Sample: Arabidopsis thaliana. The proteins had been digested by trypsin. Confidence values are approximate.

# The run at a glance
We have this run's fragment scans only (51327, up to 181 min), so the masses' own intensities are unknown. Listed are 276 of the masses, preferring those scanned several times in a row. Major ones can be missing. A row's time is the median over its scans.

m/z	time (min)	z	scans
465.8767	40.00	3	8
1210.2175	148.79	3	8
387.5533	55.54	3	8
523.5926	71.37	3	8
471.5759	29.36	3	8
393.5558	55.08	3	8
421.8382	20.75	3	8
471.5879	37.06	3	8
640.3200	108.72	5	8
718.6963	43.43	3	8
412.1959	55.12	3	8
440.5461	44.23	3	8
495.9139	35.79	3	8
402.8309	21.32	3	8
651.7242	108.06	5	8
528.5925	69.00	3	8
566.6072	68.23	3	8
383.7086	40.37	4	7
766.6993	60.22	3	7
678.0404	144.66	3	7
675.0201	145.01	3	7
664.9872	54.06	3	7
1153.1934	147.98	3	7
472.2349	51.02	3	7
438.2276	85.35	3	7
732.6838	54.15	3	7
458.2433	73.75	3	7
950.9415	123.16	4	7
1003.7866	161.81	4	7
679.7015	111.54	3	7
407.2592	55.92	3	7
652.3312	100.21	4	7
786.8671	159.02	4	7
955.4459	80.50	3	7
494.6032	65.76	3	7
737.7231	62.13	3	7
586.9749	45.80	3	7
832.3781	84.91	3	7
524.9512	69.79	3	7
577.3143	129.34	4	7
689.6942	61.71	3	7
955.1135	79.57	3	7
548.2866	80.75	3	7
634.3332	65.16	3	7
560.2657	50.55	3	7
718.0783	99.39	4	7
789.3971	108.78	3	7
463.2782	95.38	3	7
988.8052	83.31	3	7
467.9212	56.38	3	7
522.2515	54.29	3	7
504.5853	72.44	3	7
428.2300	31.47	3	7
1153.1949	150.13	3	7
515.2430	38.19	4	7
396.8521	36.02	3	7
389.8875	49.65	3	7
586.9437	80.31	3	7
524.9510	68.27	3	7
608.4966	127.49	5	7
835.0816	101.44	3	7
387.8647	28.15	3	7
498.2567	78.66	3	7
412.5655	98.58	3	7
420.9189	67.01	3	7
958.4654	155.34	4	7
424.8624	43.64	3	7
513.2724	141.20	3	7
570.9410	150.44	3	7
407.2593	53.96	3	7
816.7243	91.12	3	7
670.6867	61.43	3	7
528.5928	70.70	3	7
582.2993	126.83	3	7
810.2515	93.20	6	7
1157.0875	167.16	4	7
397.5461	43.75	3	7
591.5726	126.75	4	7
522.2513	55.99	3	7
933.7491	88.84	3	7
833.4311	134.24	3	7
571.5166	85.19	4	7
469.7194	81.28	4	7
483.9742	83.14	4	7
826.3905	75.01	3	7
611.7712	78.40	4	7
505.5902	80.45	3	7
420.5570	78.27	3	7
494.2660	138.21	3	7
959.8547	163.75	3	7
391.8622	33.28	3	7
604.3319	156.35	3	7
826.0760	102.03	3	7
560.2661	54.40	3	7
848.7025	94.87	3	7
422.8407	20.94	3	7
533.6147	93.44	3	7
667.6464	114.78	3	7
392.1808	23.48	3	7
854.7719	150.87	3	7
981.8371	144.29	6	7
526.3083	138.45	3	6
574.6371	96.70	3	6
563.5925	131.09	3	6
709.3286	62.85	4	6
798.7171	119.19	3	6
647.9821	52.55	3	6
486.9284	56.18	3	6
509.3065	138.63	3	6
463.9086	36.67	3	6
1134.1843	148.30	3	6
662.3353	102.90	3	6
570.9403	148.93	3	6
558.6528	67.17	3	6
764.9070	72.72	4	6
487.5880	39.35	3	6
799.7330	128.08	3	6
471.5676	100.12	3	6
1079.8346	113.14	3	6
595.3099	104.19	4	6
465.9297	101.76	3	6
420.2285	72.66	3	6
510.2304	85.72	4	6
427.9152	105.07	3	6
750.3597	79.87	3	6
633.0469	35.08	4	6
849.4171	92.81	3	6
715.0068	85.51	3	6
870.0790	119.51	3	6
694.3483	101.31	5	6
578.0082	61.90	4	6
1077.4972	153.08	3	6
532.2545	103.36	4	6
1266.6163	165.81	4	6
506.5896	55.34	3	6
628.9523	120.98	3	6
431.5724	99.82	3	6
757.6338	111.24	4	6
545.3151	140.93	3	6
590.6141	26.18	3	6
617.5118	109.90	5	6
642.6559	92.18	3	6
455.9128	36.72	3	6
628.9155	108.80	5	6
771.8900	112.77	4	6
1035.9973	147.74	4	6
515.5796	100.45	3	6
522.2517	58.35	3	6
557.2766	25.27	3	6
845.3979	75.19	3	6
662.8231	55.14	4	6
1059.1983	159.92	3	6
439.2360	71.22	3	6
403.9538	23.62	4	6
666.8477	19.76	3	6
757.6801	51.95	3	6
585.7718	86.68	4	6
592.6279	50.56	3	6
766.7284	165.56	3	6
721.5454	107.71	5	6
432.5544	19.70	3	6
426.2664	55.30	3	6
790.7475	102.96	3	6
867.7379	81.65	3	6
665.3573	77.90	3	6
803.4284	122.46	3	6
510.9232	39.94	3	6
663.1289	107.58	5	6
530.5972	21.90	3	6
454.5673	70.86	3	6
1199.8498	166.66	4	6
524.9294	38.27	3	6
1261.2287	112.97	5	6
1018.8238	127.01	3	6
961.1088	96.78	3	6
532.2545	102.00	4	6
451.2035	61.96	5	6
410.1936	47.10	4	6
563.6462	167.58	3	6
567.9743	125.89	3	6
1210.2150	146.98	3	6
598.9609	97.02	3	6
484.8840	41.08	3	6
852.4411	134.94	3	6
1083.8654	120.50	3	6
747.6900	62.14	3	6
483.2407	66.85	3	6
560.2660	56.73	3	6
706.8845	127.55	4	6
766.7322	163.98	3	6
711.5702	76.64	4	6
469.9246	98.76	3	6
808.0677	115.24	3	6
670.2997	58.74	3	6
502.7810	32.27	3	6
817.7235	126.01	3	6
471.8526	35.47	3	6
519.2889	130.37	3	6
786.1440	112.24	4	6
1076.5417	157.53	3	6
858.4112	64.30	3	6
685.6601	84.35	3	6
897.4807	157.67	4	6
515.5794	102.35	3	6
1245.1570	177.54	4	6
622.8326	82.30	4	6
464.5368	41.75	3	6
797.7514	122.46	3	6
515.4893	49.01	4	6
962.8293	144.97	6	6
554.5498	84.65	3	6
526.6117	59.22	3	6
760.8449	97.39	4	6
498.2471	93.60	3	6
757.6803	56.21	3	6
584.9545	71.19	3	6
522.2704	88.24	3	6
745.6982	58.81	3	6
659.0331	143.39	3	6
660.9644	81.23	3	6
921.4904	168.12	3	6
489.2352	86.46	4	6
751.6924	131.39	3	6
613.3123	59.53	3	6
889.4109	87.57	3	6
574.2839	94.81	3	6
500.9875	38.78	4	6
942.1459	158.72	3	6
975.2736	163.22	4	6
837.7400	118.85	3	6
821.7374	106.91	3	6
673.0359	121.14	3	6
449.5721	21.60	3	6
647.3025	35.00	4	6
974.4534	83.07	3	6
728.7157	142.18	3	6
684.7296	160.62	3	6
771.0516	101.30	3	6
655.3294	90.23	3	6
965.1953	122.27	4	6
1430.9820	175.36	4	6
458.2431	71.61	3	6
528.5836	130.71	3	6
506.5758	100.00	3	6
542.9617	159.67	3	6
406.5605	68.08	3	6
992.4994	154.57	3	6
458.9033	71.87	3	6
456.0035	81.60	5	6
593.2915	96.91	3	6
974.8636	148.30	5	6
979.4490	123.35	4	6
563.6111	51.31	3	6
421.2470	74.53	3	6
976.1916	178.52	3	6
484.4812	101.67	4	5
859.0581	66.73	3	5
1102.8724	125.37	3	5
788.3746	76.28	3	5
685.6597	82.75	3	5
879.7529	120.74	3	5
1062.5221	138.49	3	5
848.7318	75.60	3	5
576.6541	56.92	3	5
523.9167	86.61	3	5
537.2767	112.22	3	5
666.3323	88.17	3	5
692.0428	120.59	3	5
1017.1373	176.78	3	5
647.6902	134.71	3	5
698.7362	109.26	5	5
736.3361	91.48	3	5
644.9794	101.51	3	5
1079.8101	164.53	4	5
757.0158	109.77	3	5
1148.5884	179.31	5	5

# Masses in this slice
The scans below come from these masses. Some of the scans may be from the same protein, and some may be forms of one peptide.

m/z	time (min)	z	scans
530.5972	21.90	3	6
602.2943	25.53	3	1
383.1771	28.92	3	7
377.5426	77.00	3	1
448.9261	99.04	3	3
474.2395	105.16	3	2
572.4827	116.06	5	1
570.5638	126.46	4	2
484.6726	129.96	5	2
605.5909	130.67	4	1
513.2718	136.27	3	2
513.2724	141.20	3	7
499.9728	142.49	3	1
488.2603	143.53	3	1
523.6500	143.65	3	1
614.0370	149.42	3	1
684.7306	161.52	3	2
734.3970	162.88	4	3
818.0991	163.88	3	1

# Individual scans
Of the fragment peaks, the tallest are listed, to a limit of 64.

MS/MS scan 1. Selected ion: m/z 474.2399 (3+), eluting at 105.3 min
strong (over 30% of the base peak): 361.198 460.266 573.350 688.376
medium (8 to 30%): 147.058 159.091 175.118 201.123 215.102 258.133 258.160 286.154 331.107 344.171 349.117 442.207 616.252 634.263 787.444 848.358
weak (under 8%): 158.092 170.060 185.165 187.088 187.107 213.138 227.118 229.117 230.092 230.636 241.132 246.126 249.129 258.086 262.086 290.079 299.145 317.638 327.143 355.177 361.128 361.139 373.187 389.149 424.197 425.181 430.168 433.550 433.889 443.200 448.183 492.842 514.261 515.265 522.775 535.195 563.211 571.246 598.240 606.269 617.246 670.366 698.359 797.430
Leading candidate: no confident match

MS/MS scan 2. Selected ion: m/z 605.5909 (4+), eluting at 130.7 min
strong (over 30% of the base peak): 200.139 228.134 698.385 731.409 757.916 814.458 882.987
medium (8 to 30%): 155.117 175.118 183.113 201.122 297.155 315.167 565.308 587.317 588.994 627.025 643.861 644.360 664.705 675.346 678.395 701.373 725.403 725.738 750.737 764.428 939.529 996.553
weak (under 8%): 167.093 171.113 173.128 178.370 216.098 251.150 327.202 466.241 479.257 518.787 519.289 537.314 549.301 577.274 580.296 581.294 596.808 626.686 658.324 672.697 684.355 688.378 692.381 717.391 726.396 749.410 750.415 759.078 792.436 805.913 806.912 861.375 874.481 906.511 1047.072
Leading candidate: [Carbamidomethyl]-AVVTNLHLLDLHMQVSLFRR (confidence 0.80)
Fragment annotation: int. VT-CO 173.128, y1 175.118, int. VT-H2O 183.113, a2 200.139, int. VT 201.122, int. TN 216.098, b2 228.134, int. LH 251.150, int. VTN-H2O 297.155, int. VTN 315.167, b3 327.202, int. TNLH 466.241, int. HLLD 479.257, y8^2 518.787, y8^2 iso1 519.289, y9^2 587.317, y14^3 588.994, y15^3 626.686, y15^3 iso1 627.025, y10^2 643.861, y10^2 iso1 644.360, y16^3 664.705, y5 678.395, b12^2 692.381, y17^3 698.385, y11^2 701.373, y18^3 731.409, b13^2 757.916, y19^3 764.428, b7 792.436, y13^2 814.458, y14-NH3^2 874.481, y14^2 882.987, y15^2 939.529, y16^2 996.553, y17^2 1047.072

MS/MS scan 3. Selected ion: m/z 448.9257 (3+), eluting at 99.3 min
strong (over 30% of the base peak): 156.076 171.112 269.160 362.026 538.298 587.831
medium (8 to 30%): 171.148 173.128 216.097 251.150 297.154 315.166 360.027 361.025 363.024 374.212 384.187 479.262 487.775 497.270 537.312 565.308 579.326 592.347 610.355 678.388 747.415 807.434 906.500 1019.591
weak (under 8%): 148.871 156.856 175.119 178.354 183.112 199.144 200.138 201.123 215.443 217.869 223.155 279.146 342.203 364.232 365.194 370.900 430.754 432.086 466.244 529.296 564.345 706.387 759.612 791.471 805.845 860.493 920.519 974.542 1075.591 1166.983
Leading candidate: AVVTNLHLLDLH (confidence 0.99)
Fragment annotation: y1 156.076, b2 171.112, int. VV-CO 171.148, int. VT-CO 173.128, int. VT-H2O 183.112, int. VV 199.144, int. VT 201.123, int. TN 216.097, y2-H2O 251.150, y2 269.160, int. VTN-H2O 297.154, int. VTN 315.166, int. LLD 342.203, int. LHL 364.232, int. NLH 365.194, y6^2 374.212, y3 384.187, y7^2 430.754, int. TNLH 466.244, y4-H2O 479.262, y8^2 487.775, y4 497.270, y9-H2O^2 529.296, y9^2 538.298, y10-NH3^2 579.326, y10^2 587.831, y5-H2O 592.347, y5 610.355, y6 747.415, y7 860.493, y8 974.542, y9 1075.591

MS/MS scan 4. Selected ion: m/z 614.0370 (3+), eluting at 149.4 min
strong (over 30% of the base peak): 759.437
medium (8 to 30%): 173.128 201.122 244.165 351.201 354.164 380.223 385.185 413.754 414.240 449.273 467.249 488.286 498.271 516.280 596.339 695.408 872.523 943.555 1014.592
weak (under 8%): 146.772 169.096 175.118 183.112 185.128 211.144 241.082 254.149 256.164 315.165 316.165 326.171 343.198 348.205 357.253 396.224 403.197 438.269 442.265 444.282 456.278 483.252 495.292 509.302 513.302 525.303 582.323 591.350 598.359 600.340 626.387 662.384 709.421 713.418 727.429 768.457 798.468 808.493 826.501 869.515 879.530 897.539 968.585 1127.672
Leading candidate: VTAAAVSILAALPAFSLPK (confidence 0.99)
Fragment annotation: int. PA 169.096, a2 173.128, b2-H2O 183.112, int. LA 185.128, b2 201.122, int. LP 211.144, y2 244.165, b3-H2O 254.149, int. LAA 256.164, int. TAAA 315.165, int. PAF 316.165, b4 343.198, y3 357.253, y7^2 380.223, b5-H2O 396.224, int. PAFS 403.197, b5 414.240, y4 444.282, b6-H2O 495.292, b6 513.302, int. PAFSL 516.280, b7-H2O 582.323, y5 591.350, b7 600.340, y6 662.384, b8-H2O 695.408, b8 713.418, y7 759.437, b9-H2O 808.493, b9 826.501, y8 872.523, b10-H2O 879.530, b10 897.539, y9 943.555, b11 968.585, y10 1014.592, y11 1127.672

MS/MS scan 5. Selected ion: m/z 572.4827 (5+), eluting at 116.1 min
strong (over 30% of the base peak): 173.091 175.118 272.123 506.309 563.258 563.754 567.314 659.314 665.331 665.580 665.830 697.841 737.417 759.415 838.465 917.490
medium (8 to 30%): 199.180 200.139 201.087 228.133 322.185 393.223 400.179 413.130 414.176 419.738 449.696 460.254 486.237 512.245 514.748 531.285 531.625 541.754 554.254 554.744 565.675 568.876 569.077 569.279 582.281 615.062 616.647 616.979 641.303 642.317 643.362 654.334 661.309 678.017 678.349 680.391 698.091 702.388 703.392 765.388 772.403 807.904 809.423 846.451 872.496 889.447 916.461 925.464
Leading candidate: AESDRMHALAC[Carbamidomethyl]IC[Carbamidomethyl]RTALC[Carbamidomethyl]VHLFAR (confidence 0.90)
Fragment annotation: a2 173.091, y1 175.118, b2 201.087, y5^2 322.185, y3 393.223, b7^2 414.176, b8^2 449.696, y4 506.309, b10^2 541.754, parent-H2O^5 568.876, parent-NH3^5 569.077, parent-NH3^5 iso1 569.279, y15^3 616.647, y15^3 iso1 616.979, y5 643.362, y16^3 654.334, y17^3 678.017, y17^3 iso1 678.349

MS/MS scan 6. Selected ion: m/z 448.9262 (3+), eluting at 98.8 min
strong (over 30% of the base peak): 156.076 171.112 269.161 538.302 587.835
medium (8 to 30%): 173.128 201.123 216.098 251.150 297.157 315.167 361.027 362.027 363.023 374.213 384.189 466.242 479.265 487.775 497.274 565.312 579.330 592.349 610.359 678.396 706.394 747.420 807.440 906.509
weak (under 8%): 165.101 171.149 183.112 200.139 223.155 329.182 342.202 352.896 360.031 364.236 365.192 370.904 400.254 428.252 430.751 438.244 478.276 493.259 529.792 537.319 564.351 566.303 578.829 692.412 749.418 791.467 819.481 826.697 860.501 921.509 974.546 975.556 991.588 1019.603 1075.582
The same precursor as scan 3 and at about the same time. Shared peaks include that scan's y6^2, y7, y7^2, y8, y8^2, y9, y9^2 and y10^2.
Leading candidate: AVVTNLHLLDLH (confidence 0.99)
Fragment annotation: y1 156.076, b2 171.112, int. VT-CO 173.128, int. VT-H2O 183.112, int. VT 201.123, int. TN 216.098, y2-H2O 251.150, y2 269.161, int. VTN-H2O 297.157, int. VTN 315.167, int. TNL 329.182, int. LLD 342.202, int. LHL 364.236, int. NLH 365.192, y6^2 374.213, y3 384.189, int. VTNL 428.252, y7^2 430.751, int. TNLH 466.242, int. NLHL 478.276, y4-H2O 479.265, y8^2 487.775, y4 497.274, y9-NH3^2 529.792, y9^2 538.302, y10-H2O^2 578.829, y10-NH3^2 579.330, y10^2 587.835, y5-H2O 592.349, y5 610.359, y6 747.420, y7 860.501, y8 974.546, y8 iso1 975.556, y9 1075.582

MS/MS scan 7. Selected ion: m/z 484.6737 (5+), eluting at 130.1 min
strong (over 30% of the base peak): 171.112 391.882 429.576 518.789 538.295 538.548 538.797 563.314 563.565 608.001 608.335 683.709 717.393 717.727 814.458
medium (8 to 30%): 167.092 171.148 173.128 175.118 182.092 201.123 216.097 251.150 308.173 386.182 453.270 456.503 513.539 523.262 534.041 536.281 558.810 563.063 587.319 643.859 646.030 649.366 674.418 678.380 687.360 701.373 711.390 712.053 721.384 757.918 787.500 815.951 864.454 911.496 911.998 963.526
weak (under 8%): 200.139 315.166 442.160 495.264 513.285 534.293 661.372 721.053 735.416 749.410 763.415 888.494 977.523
Leading candidate: AVVTNLH[Carbamidomethyl]LLDLHMQVSLFRR (confidence 0.70)
Fragment annotation: b2 171.112, int. VT-CO 173.128, y1 175.118, int. VT 201.123, int. TN 216.097, int. LH 251.150, int. LH[Carbamidomethyl] 308.173, int. VTN 315.166, y9^3 391.882, y10^3 429.576, y8^2 518.789, int. TNLH[Carbamidomethyl] 523.262, int. H[Carbamidomethyl]LLD 536.281, b10-NH3^2 558.810, y9^2 587.319, y14^3 608.001, y14^3 iso1 608.335, y10^2 643.859, y5-NH3 661.372, y16^3 683.709, y11^2 701.373, y17^3 717.393, y17^3 iso1 717.727, y13^2 814.458, b8-NH3 888.494, y14^2 911.496, y14^2 iso1 911.998

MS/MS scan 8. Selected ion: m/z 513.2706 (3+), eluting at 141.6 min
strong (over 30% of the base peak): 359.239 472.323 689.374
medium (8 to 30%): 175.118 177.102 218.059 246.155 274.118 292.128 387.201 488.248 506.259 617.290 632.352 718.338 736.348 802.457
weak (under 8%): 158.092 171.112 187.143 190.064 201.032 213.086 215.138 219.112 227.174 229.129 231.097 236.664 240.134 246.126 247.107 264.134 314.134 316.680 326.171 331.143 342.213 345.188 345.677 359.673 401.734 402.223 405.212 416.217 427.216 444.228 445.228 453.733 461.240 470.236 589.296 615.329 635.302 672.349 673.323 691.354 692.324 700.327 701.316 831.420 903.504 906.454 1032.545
Leading candidate: [Carbamidomethyl]-FSITETLGC[Carbamidomethyl]ILAR (confidence 0.40)
Fragment annotation: y1-NH3 158.092, int. LG 171.112, y1 175.118, a1 177.102, int. IT-CO 187.143, int. GC[Carbamidomethyl]-CO 190.064, int. TE-H2O 213.086, int. IT 215.138, int. GC[Carbamidomethyl] 218.059, int. IL 227.174, y2-NH3 229.129, int. TE 231.097, y4^2 236.664, y2 246.155, a2 264.134, b2-H2O 274.118, b2 292.128, y5^2 316.680, int. LGC[Carbamidomethyl] 331.143, y3-NH3 342.213, y6^2 345.188, y3 359.239, b3-H2O 387.201, y7^2 401.734, b3 405.212, int. LGC[Carbamidomethyl]I 444.228, int. ITET 445.228, y4 472.323, b4-H2O 488.248, b4 506.259, y5-NH3 615.329, b5-H2O 617.290, y5 632.352, b5 635.302, y6-NH3 672.349, y6 689.374, b6-H2O 718.338, b6 736.348, y7 802.457, b7-H2O 831.420, y8 903.504, b8 906.454, y9 1032.545

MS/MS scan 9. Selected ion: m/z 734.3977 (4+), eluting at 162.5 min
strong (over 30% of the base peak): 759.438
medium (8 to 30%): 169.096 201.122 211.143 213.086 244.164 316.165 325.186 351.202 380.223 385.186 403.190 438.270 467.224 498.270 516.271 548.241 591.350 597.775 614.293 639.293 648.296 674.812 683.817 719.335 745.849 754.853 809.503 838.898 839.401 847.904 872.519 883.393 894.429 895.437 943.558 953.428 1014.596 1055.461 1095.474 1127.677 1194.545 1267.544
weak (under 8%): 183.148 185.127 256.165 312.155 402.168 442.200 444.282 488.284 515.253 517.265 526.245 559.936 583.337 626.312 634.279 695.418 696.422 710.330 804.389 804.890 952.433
Compared with scan 4, the neutral mass is about 1094.47 Da heavier. Shared peaks include scan 4's y4, y5, y7, y7^2, y8, y9, y10 and y11.
Leading candidate: TDLHFPD[Carbamidomethyl]PDVTAAAVSILAALPAFSLPK (confidence 0.70)
Fragment annotation: int. PA 169.096, int. LP-CO 183.148, int. LA 185.127, int. VT 201.122, int. LP 211.143, int. PD 213.086, y2 244.164, int. LAA 256.165, b3-H2O 312.155, int. PAF 316.165, y7^2 380.223, b7^2 442.200, y4 444.282, b4 467.224, b9^2 548.241, y5 591.350, b10^2 597.775, b5 614.293, b11-H2O^2 639.293, b11^2 648.296, b12-H2O^2 674.812, b12^2 683.817, b13-H2O^2 710.330, b13^2 719.335, b14-H2O^2 745.849, b14^2 754.853, y7 759.438, b15^2 804.389, b15^2 iso1 804.890, b16-H2O^2 838.898, b16-H2O^2 iso1 839.401, b16^2 847.904, y8 872.519, b7 883.393, b17-H2O^2 895.437, y9 943.558, y10 1014.596, b9 1095.474, y11 1127.677, b10 1194.545

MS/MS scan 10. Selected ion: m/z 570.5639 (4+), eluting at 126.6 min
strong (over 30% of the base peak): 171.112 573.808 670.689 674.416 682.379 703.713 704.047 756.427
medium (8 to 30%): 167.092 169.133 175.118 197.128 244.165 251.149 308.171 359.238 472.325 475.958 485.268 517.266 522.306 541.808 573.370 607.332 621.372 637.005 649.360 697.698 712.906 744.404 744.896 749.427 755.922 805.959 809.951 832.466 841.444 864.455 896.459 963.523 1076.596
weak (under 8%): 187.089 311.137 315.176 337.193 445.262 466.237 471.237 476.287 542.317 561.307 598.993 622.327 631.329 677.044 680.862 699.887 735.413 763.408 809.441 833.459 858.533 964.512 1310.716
Leading candidate: AVVTNLH[Carbamidomethyl]LLDLHM[Oxidation]QVSLFR (confidence 0.70)
Fragment annotation: b2 171.112, y1 175.118, b5 485.268, y8^2 517.266, y4 522.306, y9-CH4SO^2 541.808, y9^2 573.808, y14^3 598.993, y5 621.372, y15^3 637.005, y16^3 670.689, y17^3 703.713, y17^3 iso1 704.047, y12^2 744.404, y6 749.427, y13-CH4SO^2 809.441, y7-CH4SO 832.466, y13^2 841.444, y7 896.459, y11-CH4SO 1310.716

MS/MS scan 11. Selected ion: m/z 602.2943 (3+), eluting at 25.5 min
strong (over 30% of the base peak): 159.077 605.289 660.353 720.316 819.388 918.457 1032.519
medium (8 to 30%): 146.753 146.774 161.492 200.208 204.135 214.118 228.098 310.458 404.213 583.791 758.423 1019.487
Leading candidate: ASSAAAAANATVVDSNAE[Carbamidomethyl]K (confidence 0.25); or ASSAAAAANATVVDSNAEK[Carbamidomethyl] (confidence 0.10)
Fragment annotation (best match): b2 159.077, int. AAA 214.118, b3-H2O 228.098, y3 404.213, y5 605.289, y6 720.316, y7 819.388, y8 918.457, y9 1019.487

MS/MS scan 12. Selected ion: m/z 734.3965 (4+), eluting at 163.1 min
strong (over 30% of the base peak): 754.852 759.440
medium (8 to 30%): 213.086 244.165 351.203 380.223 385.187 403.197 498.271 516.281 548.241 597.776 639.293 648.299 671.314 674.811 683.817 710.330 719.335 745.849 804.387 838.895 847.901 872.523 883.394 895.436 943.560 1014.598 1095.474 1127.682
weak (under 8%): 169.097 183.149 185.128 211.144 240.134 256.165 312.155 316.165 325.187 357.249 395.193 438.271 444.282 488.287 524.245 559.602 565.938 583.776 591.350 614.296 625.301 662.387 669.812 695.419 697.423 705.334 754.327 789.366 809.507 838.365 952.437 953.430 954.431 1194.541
Relative to scan 4, the neutral mass is about 1094.47 Da heavier. Recurring here: scan 4's y5, y6, y7, y7^2, y8, y9, y10 and y11.
Leading candidate: TDLH[Carbamidomethyl]FPDPDVTAAAVSILAALPAFSLPK (confidence 0.65)
Fragment annotation: int. PA 169.097, int. LP-CO 183.149, int. LA 185.128, int. LP 211.144, int. PD 213.086, y2 244.165, int. LAA 256.165, b3-H2O 312.155, int. PAF 316.165, y3 357.249, y7^2 380.223, int. PAFS 403.197, y4 444.282, int. PAFSL 516.281, b4 524.245, b9^2 548.241, y5 591.350, b10^2 597.776, b11-H2O^2 639.293, b11^2 648.299, y6 662.387, b5 671.314, b12-H2O^2 674.811, b12^2 683.817, b13-H2O^2 710.330, b13^2 719.335, b14-H2O^2 745.849, b14^2 754.852, y7 759.440, b15^2 804.387, b16-H2O^2 838.895, b16^2 847.901, y8 872.523, b7 883.394, b17-H2O^2 895.436, y9 943.560, y10 1014.598, b9 1095.474, y11 1127.682, b10 1194.541

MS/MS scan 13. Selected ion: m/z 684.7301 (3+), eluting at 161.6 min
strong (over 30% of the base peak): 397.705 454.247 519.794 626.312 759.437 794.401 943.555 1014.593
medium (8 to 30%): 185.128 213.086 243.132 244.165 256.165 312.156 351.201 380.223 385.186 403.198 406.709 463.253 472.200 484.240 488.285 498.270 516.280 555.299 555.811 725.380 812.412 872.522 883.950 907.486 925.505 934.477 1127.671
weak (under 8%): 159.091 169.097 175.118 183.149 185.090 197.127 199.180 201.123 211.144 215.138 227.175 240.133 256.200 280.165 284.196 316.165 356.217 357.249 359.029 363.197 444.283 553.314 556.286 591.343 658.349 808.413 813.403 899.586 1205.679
Relative to scan 4, the neutral mass is about 212.08 Da heavier. Shared peaks include scan 4's y4, y5, y7, y7^2, y8, y9, y10 and y11. Moved by the same mass: that scan's b5 to 626.312 (b7 here), b6 to 725.380 (b8 here), b7 to 812.412 (b9 here), b8 to 925.505 (b10 here).
Leading candidate: PDVTAAAVSILAALPAFSLPK (confidence 0.99)
Fragment annotation: int. PA 169.097, int. LP-CO 183.149, a2 185.090, int. LA 185.128, int. IL-CO 199.180, int. VT 201.123, int. LP 211.144, b2 213.086, int. IL 227.175, y2 244.165, int. LAA 256.165, b3 312.156, int. PAF 316.165, y3 357.249, y7^2 380.223, int. PAFS 403.198, y4 444.283, b5 484.240, int. PAFSL 516.280, y5 591.343, b7 626.312, b8 725.380, y7 759.437, b9-H2O 794.401, b9 812.412, y8 872.522, b10-H2O 907.486, b10 925.505, y9 943.555, y10 1014.593, y11 1127.671

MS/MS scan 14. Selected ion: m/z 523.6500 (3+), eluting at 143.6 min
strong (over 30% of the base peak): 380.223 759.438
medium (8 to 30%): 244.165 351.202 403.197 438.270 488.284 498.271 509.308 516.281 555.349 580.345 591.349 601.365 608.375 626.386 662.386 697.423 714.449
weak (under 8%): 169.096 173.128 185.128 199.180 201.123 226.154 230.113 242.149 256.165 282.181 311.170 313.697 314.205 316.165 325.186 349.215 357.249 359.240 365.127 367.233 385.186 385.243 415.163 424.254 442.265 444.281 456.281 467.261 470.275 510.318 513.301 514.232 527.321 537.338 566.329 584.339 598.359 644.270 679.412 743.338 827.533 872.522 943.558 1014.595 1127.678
Relative to scan 4, this peptide measures about 271.16 Da lighter. Recurring here: that scan's y5, y6, y7, y7^2, y8, y9, y10 and y11. Moved by the same mass: scan 4's b8 to 442.265 (b5 here), b9 to 555.349 (b6 here), b10 to 626.386 (b7 here), b11 to 697.423 (b8 here).
Leading candidate: AAVSILAALPAFSLPK (confidence 0.99)
Fragment annotation: int. PA 169.096, int. SI-CO 173.128, int. LA 185.128, int. SI 201.123, y2-H2O 226.154, b3 242.149, y2 244.165, int. LAA 256.165, int. ALP 282.181, b4-H2O 311.170, int. SIL 314.205, int. PAF 316.165, y3 357.249, y7^2 380.223, int. SILA 385.243, int. PAFS 403.197, b5-H2O 424.254, b5 442.265, y4 444.281, int. PAFSL 516.281, b6-H2O 537.338, b6 555.349, y5 591.349, b7-H2O 608.375, b7 626.386, y6 662.386, b8-H2O 679.412, b8 697.423, y7 759.438, y8 872.522, y9 943.558, y10 1014.595, y11 1127.678

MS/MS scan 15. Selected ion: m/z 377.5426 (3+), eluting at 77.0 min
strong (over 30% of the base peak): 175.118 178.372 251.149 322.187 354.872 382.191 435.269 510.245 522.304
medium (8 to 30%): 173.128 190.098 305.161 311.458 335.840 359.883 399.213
Leading candidate: LHMQVSLFR (confidence 0.99)
Fragment annotation: y1 175.118, b2 251.149, b5^2 305.161, y2 322.187, b3 382.191, y3 435.269, b4 510.245, y4 522.304

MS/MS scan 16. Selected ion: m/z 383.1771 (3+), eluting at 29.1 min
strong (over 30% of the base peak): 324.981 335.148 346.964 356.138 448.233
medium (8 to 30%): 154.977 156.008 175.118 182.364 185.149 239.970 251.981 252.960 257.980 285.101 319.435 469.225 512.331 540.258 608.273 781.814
Leading candidate: M[Oxidation]HALAC[Carbamidomethyl]IC[Carbamidomethyl]R (confidence 0.98)
Fragment annotation: y1 175.118, b2 285.101, y2 335.148, b3 356.138, y3 448.233, b4 469.225, b5 540.258

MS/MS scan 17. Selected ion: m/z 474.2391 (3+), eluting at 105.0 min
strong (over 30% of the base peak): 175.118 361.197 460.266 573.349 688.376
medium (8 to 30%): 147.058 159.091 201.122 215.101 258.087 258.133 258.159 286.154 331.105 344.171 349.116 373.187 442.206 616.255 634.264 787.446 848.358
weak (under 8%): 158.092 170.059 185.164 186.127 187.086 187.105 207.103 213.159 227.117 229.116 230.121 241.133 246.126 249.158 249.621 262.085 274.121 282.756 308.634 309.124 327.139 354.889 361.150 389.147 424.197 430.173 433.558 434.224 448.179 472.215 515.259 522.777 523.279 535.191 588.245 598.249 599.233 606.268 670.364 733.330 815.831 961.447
Leading candidate: unidentified

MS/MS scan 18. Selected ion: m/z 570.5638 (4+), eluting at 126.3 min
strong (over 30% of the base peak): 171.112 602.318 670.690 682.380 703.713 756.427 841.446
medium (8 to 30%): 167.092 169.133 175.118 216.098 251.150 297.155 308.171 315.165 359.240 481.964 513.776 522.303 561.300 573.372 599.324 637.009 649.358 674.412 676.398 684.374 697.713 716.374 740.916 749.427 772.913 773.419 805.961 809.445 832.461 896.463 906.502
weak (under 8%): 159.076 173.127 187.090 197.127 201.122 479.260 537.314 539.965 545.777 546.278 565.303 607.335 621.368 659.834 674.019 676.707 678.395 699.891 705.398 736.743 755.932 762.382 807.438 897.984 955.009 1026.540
Compared with scan 6, this peptide measures about 934.47 Da heavier. Recurring here: that scan's b2. Moved by the same mass, divided by the ion's charge: scan 6's y6^2 to 841.446 (y13^2 here), y7^2 to 897.984 (y14^2 here), y8^2 to 955.009 (y15^2 here).
Leading candidate: AVVTNLHLLDLH[Carbamidomethyl]M[Oxidation]QVSLFR (confidence 0.90)
Fragment annotation: b2 171.112, int. VT-CO 173.127, y1 175.118, int. VT 201.122, int. TN 216.098, int. LH 251.150, int. VTN-H2O 297.155, int. LH[Carbamidomethyl] 308.171, int. VTN 315.165, int. HLLD 479.260, y8-CH4SO^2 513.776, y4 522.303, y8^2 545.777, y8^2 iso1 546.278, y13^3 561.300, y9^2 602.318, y5 621.368, y15^3 637.009, y10^2 659.834, y16^3 670.690, y11-CH4SO^2 684.374, y17^3 703.713, y11^2 716.374, y18^3 736.743, y12-CH4SO^2 740.916, y6 749.427, y12^2 772.913, y12^2 iso1 773.419, y13-CH4SO^2 809.445, y7-CH4SO 832.461, y13^2 841.446, y7 896.463, y14^2 897.984, y15^2 955.009

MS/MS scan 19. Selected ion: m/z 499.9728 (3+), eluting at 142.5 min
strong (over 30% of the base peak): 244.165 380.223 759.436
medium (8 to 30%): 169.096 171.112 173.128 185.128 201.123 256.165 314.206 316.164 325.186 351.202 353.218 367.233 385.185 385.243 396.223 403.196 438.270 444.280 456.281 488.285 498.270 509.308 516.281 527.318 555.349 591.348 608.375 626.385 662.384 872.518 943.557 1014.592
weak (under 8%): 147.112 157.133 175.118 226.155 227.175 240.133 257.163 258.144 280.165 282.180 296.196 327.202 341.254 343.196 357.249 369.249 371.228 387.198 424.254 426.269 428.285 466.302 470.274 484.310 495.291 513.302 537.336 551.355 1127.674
Relative to scan 14, the neutral mass is about 71.03 Da lighter. Shared peaks include scan 14's y5, y6, y7, y7^2, y8, y9, y10 and y11. Moved by the same mass: that scan's b3 to 171.112 (b2 here), b5 to 371.228 (b4 here), b6 to 484.310 (b5 here), b7 to 555.349 (b6 here), b8 to 626.385 (b7 here).
Leading candidate: AVSILAALPAFSLPK (confidence 0.99)
Fragment annotation: y1 147.112, int. LA-CO 157.133, int. PA 169.096, b2 171.112, int. SI-CO 173.128, int. LA 185.128, int. SI 201.123, y2-H2O 226.155, int. IL 227.175, b3-H2O 240.133, y2 244.165, int. LAA 256.165, b3 258.144, int. ALP 282.180, int. SIL-H2O 296.196, int. SIL 314.206, int. PAF 316.164, b4-H2O 353.218, y3 357.249, int. ILAA 369.249, b4 371.228, y7^2 380.223, int. SILA 385.243, int. PAFS 403.196, y4-H2O 426.269, y4 444.280, b5-H2O 466.302, b5 484.310, int. PAFSL 516.281, b6-H2O 537.336, b6 555.349, y5 591.348, b7-H2O 608.375, b7 626.385, y6 662.384, y7 759.436, y8 872.518, y9 943.557, y10 1014.592, y11 1127.674

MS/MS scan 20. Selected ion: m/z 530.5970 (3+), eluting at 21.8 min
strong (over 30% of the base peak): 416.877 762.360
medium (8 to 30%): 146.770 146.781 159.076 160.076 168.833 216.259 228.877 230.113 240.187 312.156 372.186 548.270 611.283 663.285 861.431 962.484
Leading candidate: SAAAAANATVVDSNAEK (confidence 0.99)
Fragment annotation: b2 159.076, b3 230.113, b5 372.186, y5 548.270, b8-NH3 611.283, y6 663.285, y7 762.360, y8 861.431, y9 962.484

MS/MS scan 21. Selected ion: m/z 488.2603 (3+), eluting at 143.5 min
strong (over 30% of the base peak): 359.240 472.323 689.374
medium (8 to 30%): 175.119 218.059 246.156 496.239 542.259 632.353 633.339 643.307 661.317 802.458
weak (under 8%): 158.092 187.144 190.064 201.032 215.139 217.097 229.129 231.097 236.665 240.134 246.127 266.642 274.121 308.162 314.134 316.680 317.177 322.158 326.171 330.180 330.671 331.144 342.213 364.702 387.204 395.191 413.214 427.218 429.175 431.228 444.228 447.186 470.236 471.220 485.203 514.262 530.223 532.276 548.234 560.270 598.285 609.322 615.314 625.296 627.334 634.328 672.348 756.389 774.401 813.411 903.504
Leading candidate: FS[Dehydrated]ITETLGC[Carbamidomethyl]ILAR (confidence 0.45); or FSIT[Dehydrated]ETLGC[Carbamidomethyl]ILAR (confidence 0.35); or FSITE[Dehydrated]TLGC[Carbamidomethyl]ILAR (confidence 0.05)
Fragment annotation (best match): y1-NH3 158.092, y1 175.119, int. IT-CO 187.144, int. GC[Carbamidomethyl]-CO 190.064, int. IT 215.139, b2 217.097, int. GC[Carbamidomethyl] 218.059, y2-NH3 229.129, int. TE 231.097, y4^2 236.665, int. C[Carbamidomethyl]I-CO 246.127, y2 246.156, int. C[Carbamidomethyl]I 274.121, y5^2 316.680, b3 330.180, int. LGC[Carbamidomethyl] 331.144, y3-NH3 342.213, y3 359.240, int. C[Carbamidomethyl]IL 387.204, b4-H2O 413.214, b4 431.228, int. LGC[Carbamidomethyl]I 444.228, y4 472.323, a5 532.276, b5-H2O 542.259, b5 560.270, y5 632.353, b6-H2O 643.307, b6 661.317, y6-NH3 672.348, y6 689.374, b7-H2O 756.389, b7 774.401, y7 802.458, b8-H2O 813.411, y8 903.504

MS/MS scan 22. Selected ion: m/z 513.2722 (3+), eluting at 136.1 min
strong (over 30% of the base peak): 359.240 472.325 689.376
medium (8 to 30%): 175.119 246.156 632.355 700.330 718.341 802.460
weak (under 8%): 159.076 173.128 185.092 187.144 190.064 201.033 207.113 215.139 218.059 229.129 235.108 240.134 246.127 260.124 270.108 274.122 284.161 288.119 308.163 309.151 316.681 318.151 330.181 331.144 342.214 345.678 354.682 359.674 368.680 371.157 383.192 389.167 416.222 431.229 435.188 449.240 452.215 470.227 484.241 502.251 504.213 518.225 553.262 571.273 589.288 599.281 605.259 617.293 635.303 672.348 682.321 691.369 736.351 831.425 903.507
Leading candidate: FSITE[Carbamidomethyl]TLGC[Carbamidomethyl]ILAR (confidence 0.90)
Fragment annotation: y1 175.119, int. IT-CO 187.144, int. GC[Carbamidomethyl]-CO 190.064, a2 207.113, int. IT 215.139, int. GC[Carbamidomethyl] 218.059, y2-NH3 229.129, b2 235.108, int. C[Carbamidomethyl]I-CO 246.127, y2 246.156, int. TE[Carbamidomethyl]-CO 260.124, int. TE[Carbamidomethyl]-H2O 270.108, int. C[Carbamidomethyl]I 274.122, int. TE[Carbamidomethyl] 288.119, y5^2 316.681, b3-H2O 330.181, int. LGC[Carbamidomethyl] 331.144, y3-NH3 342.214, y3 359.240, int. TE[Carbamidomethyl]T-H2O 371.157, int. TE[Carbamidomethyl]T 389.167, b4-H2O 431.229, b4 449.240, y4 472.325, int. ITE[Carbamidomethyl]T 502.251, b5-H2O 617.293, y5 632.355, b5 635.303, y6-NH3 672.348, y6 689.376, b6-H2O 718.341, b6 736.351, y7 802.460, b7-H2O 831.425, y8 903.507

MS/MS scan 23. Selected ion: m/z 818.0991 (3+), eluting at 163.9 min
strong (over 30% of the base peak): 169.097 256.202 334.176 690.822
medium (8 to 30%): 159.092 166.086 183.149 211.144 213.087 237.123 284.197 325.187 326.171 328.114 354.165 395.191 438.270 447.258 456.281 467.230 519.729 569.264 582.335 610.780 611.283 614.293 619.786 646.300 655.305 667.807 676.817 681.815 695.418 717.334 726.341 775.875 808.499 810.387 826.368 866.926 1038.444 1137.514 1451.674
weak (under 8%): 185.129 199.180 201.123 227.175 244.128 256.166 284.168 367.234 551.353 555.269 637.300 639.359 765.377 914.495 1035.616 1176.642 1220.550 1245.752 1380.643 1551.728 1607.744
Leading candidate: TDLHFPDPDVTAAAVSILAALPAF (confidence 0.99)
Fragment annotation: y1 166.086, int. PA 169.097, int. LP-CO 183.149, int. LA 185.129, int. IL-CO 199.180, int. VT 201.123, int. LP 211.144, int. PD 213.087, int. IL 227.175, y2 237.123, int. TAA 244.128, int. LAA 256.166, int. DPD 328.114, y3 334.176, y4 447.258, b9^2 519.729, b10^2 569.264, b11-H2O^2 610.780, b11-H2O^2 iso1 611.283, b5 614.293, b11^2 619.786, b12-H2O^2 646.300, b12^2 655.305, b13-H2O^2 681.815, b13^2 690.822, b14-H2O^2 717.334, b14^2 726.341, b15^2 775.875, b16-H2O^2 810.387, b7 826.368, b17-H2O^2 866.926, b9 1038.444, b10 1137.514, b11-H2O 1220.550, b13 1380.643, b14 1451.674

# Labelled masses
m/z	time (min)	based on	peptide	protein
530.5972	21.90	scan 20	SAAAAANATVVDSNAEK	TPLATE
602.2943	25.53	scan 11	ASSAAAAANATVVDSNAE[Carbamidomethyl]K (only a guess)	TPLATE, if the peptide is right
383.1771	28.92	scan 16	M[Oxidation]HALAC[Carbamidomethyl]IC[Carbamidomethyl]R	TPLATE
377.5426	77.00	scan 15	LHMQVSLFR	TPLATE
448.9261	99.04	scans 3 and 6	AVVTNLHLLDLH	TPLATE
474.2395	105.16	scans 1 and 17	no label	-
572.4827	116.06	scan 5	AESDRMHALAC[Carbamidomethyl]IC[Carbamidomethyl]RTALC[Carbamidomethyl]VHLFAR	TPLATE
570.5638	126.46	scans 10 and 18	AVVTNLHLLDLH[Carbamidomethyl]M[Oxidation]QVSLFR	TPLATE
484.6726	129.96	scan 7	AVVTNLH[Carbamidomethyl]LLDLHMQVSLFRR (uncertain)	TPLATE, if the peptide is right
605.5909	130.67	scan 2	[Carbamidomethyl]-AVVTNLHLLDLHMQVSLFRR (uncertain)	TPLATE, if the peptide is right
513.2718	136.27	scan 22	FSITE[Carbamidomethyl]TLGC[Carbamidomethyl]ILAR	TPLATE
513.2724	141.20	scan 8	[Carbamidomethyl]-FSITETLGC[Carbamidomethyl]ILAR (only a guess)	TPLATE, if the peptide is right
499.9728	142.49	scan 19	AVSILAALPAFSLPK	TPLATE
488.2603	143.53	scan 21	FS[Dehydrated]ITETLGC[Carbamidomethyl]ILAR (site uncertain)	TPLATE
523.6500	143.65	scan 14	AAVSILAALPAFSLPK	TPLATE
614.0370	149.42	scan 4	VTAAAVSILAALPAFSLPK	TPLATE
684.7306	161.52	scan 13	PDVTAAAVSILAALPAFSLPK	TPLATE
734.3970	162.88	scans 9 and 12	TDLHFPD[Carbamidomethyl]PDVTAAAVSILAALPAFSLPK (uncertain)	TPLATE, if the peptide is right
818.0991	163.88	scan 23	TDLHFPDPDVTAAAVSILAALPAF	TPLATE

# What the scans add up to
- Scans 3, 4, 5, 6, 13, 14, 15, 16, 18, 19, 20, 21, 22 and 23: 12 peptides of Protein TPLATE (TPLATE, F4J8D3). These scans cover residues 84-111, 133-145, 278-294, 365-383 and 394-417 of its 1176 residues. Scans 2, 7, 8, 9, 10, 11 and 12 may belong here too.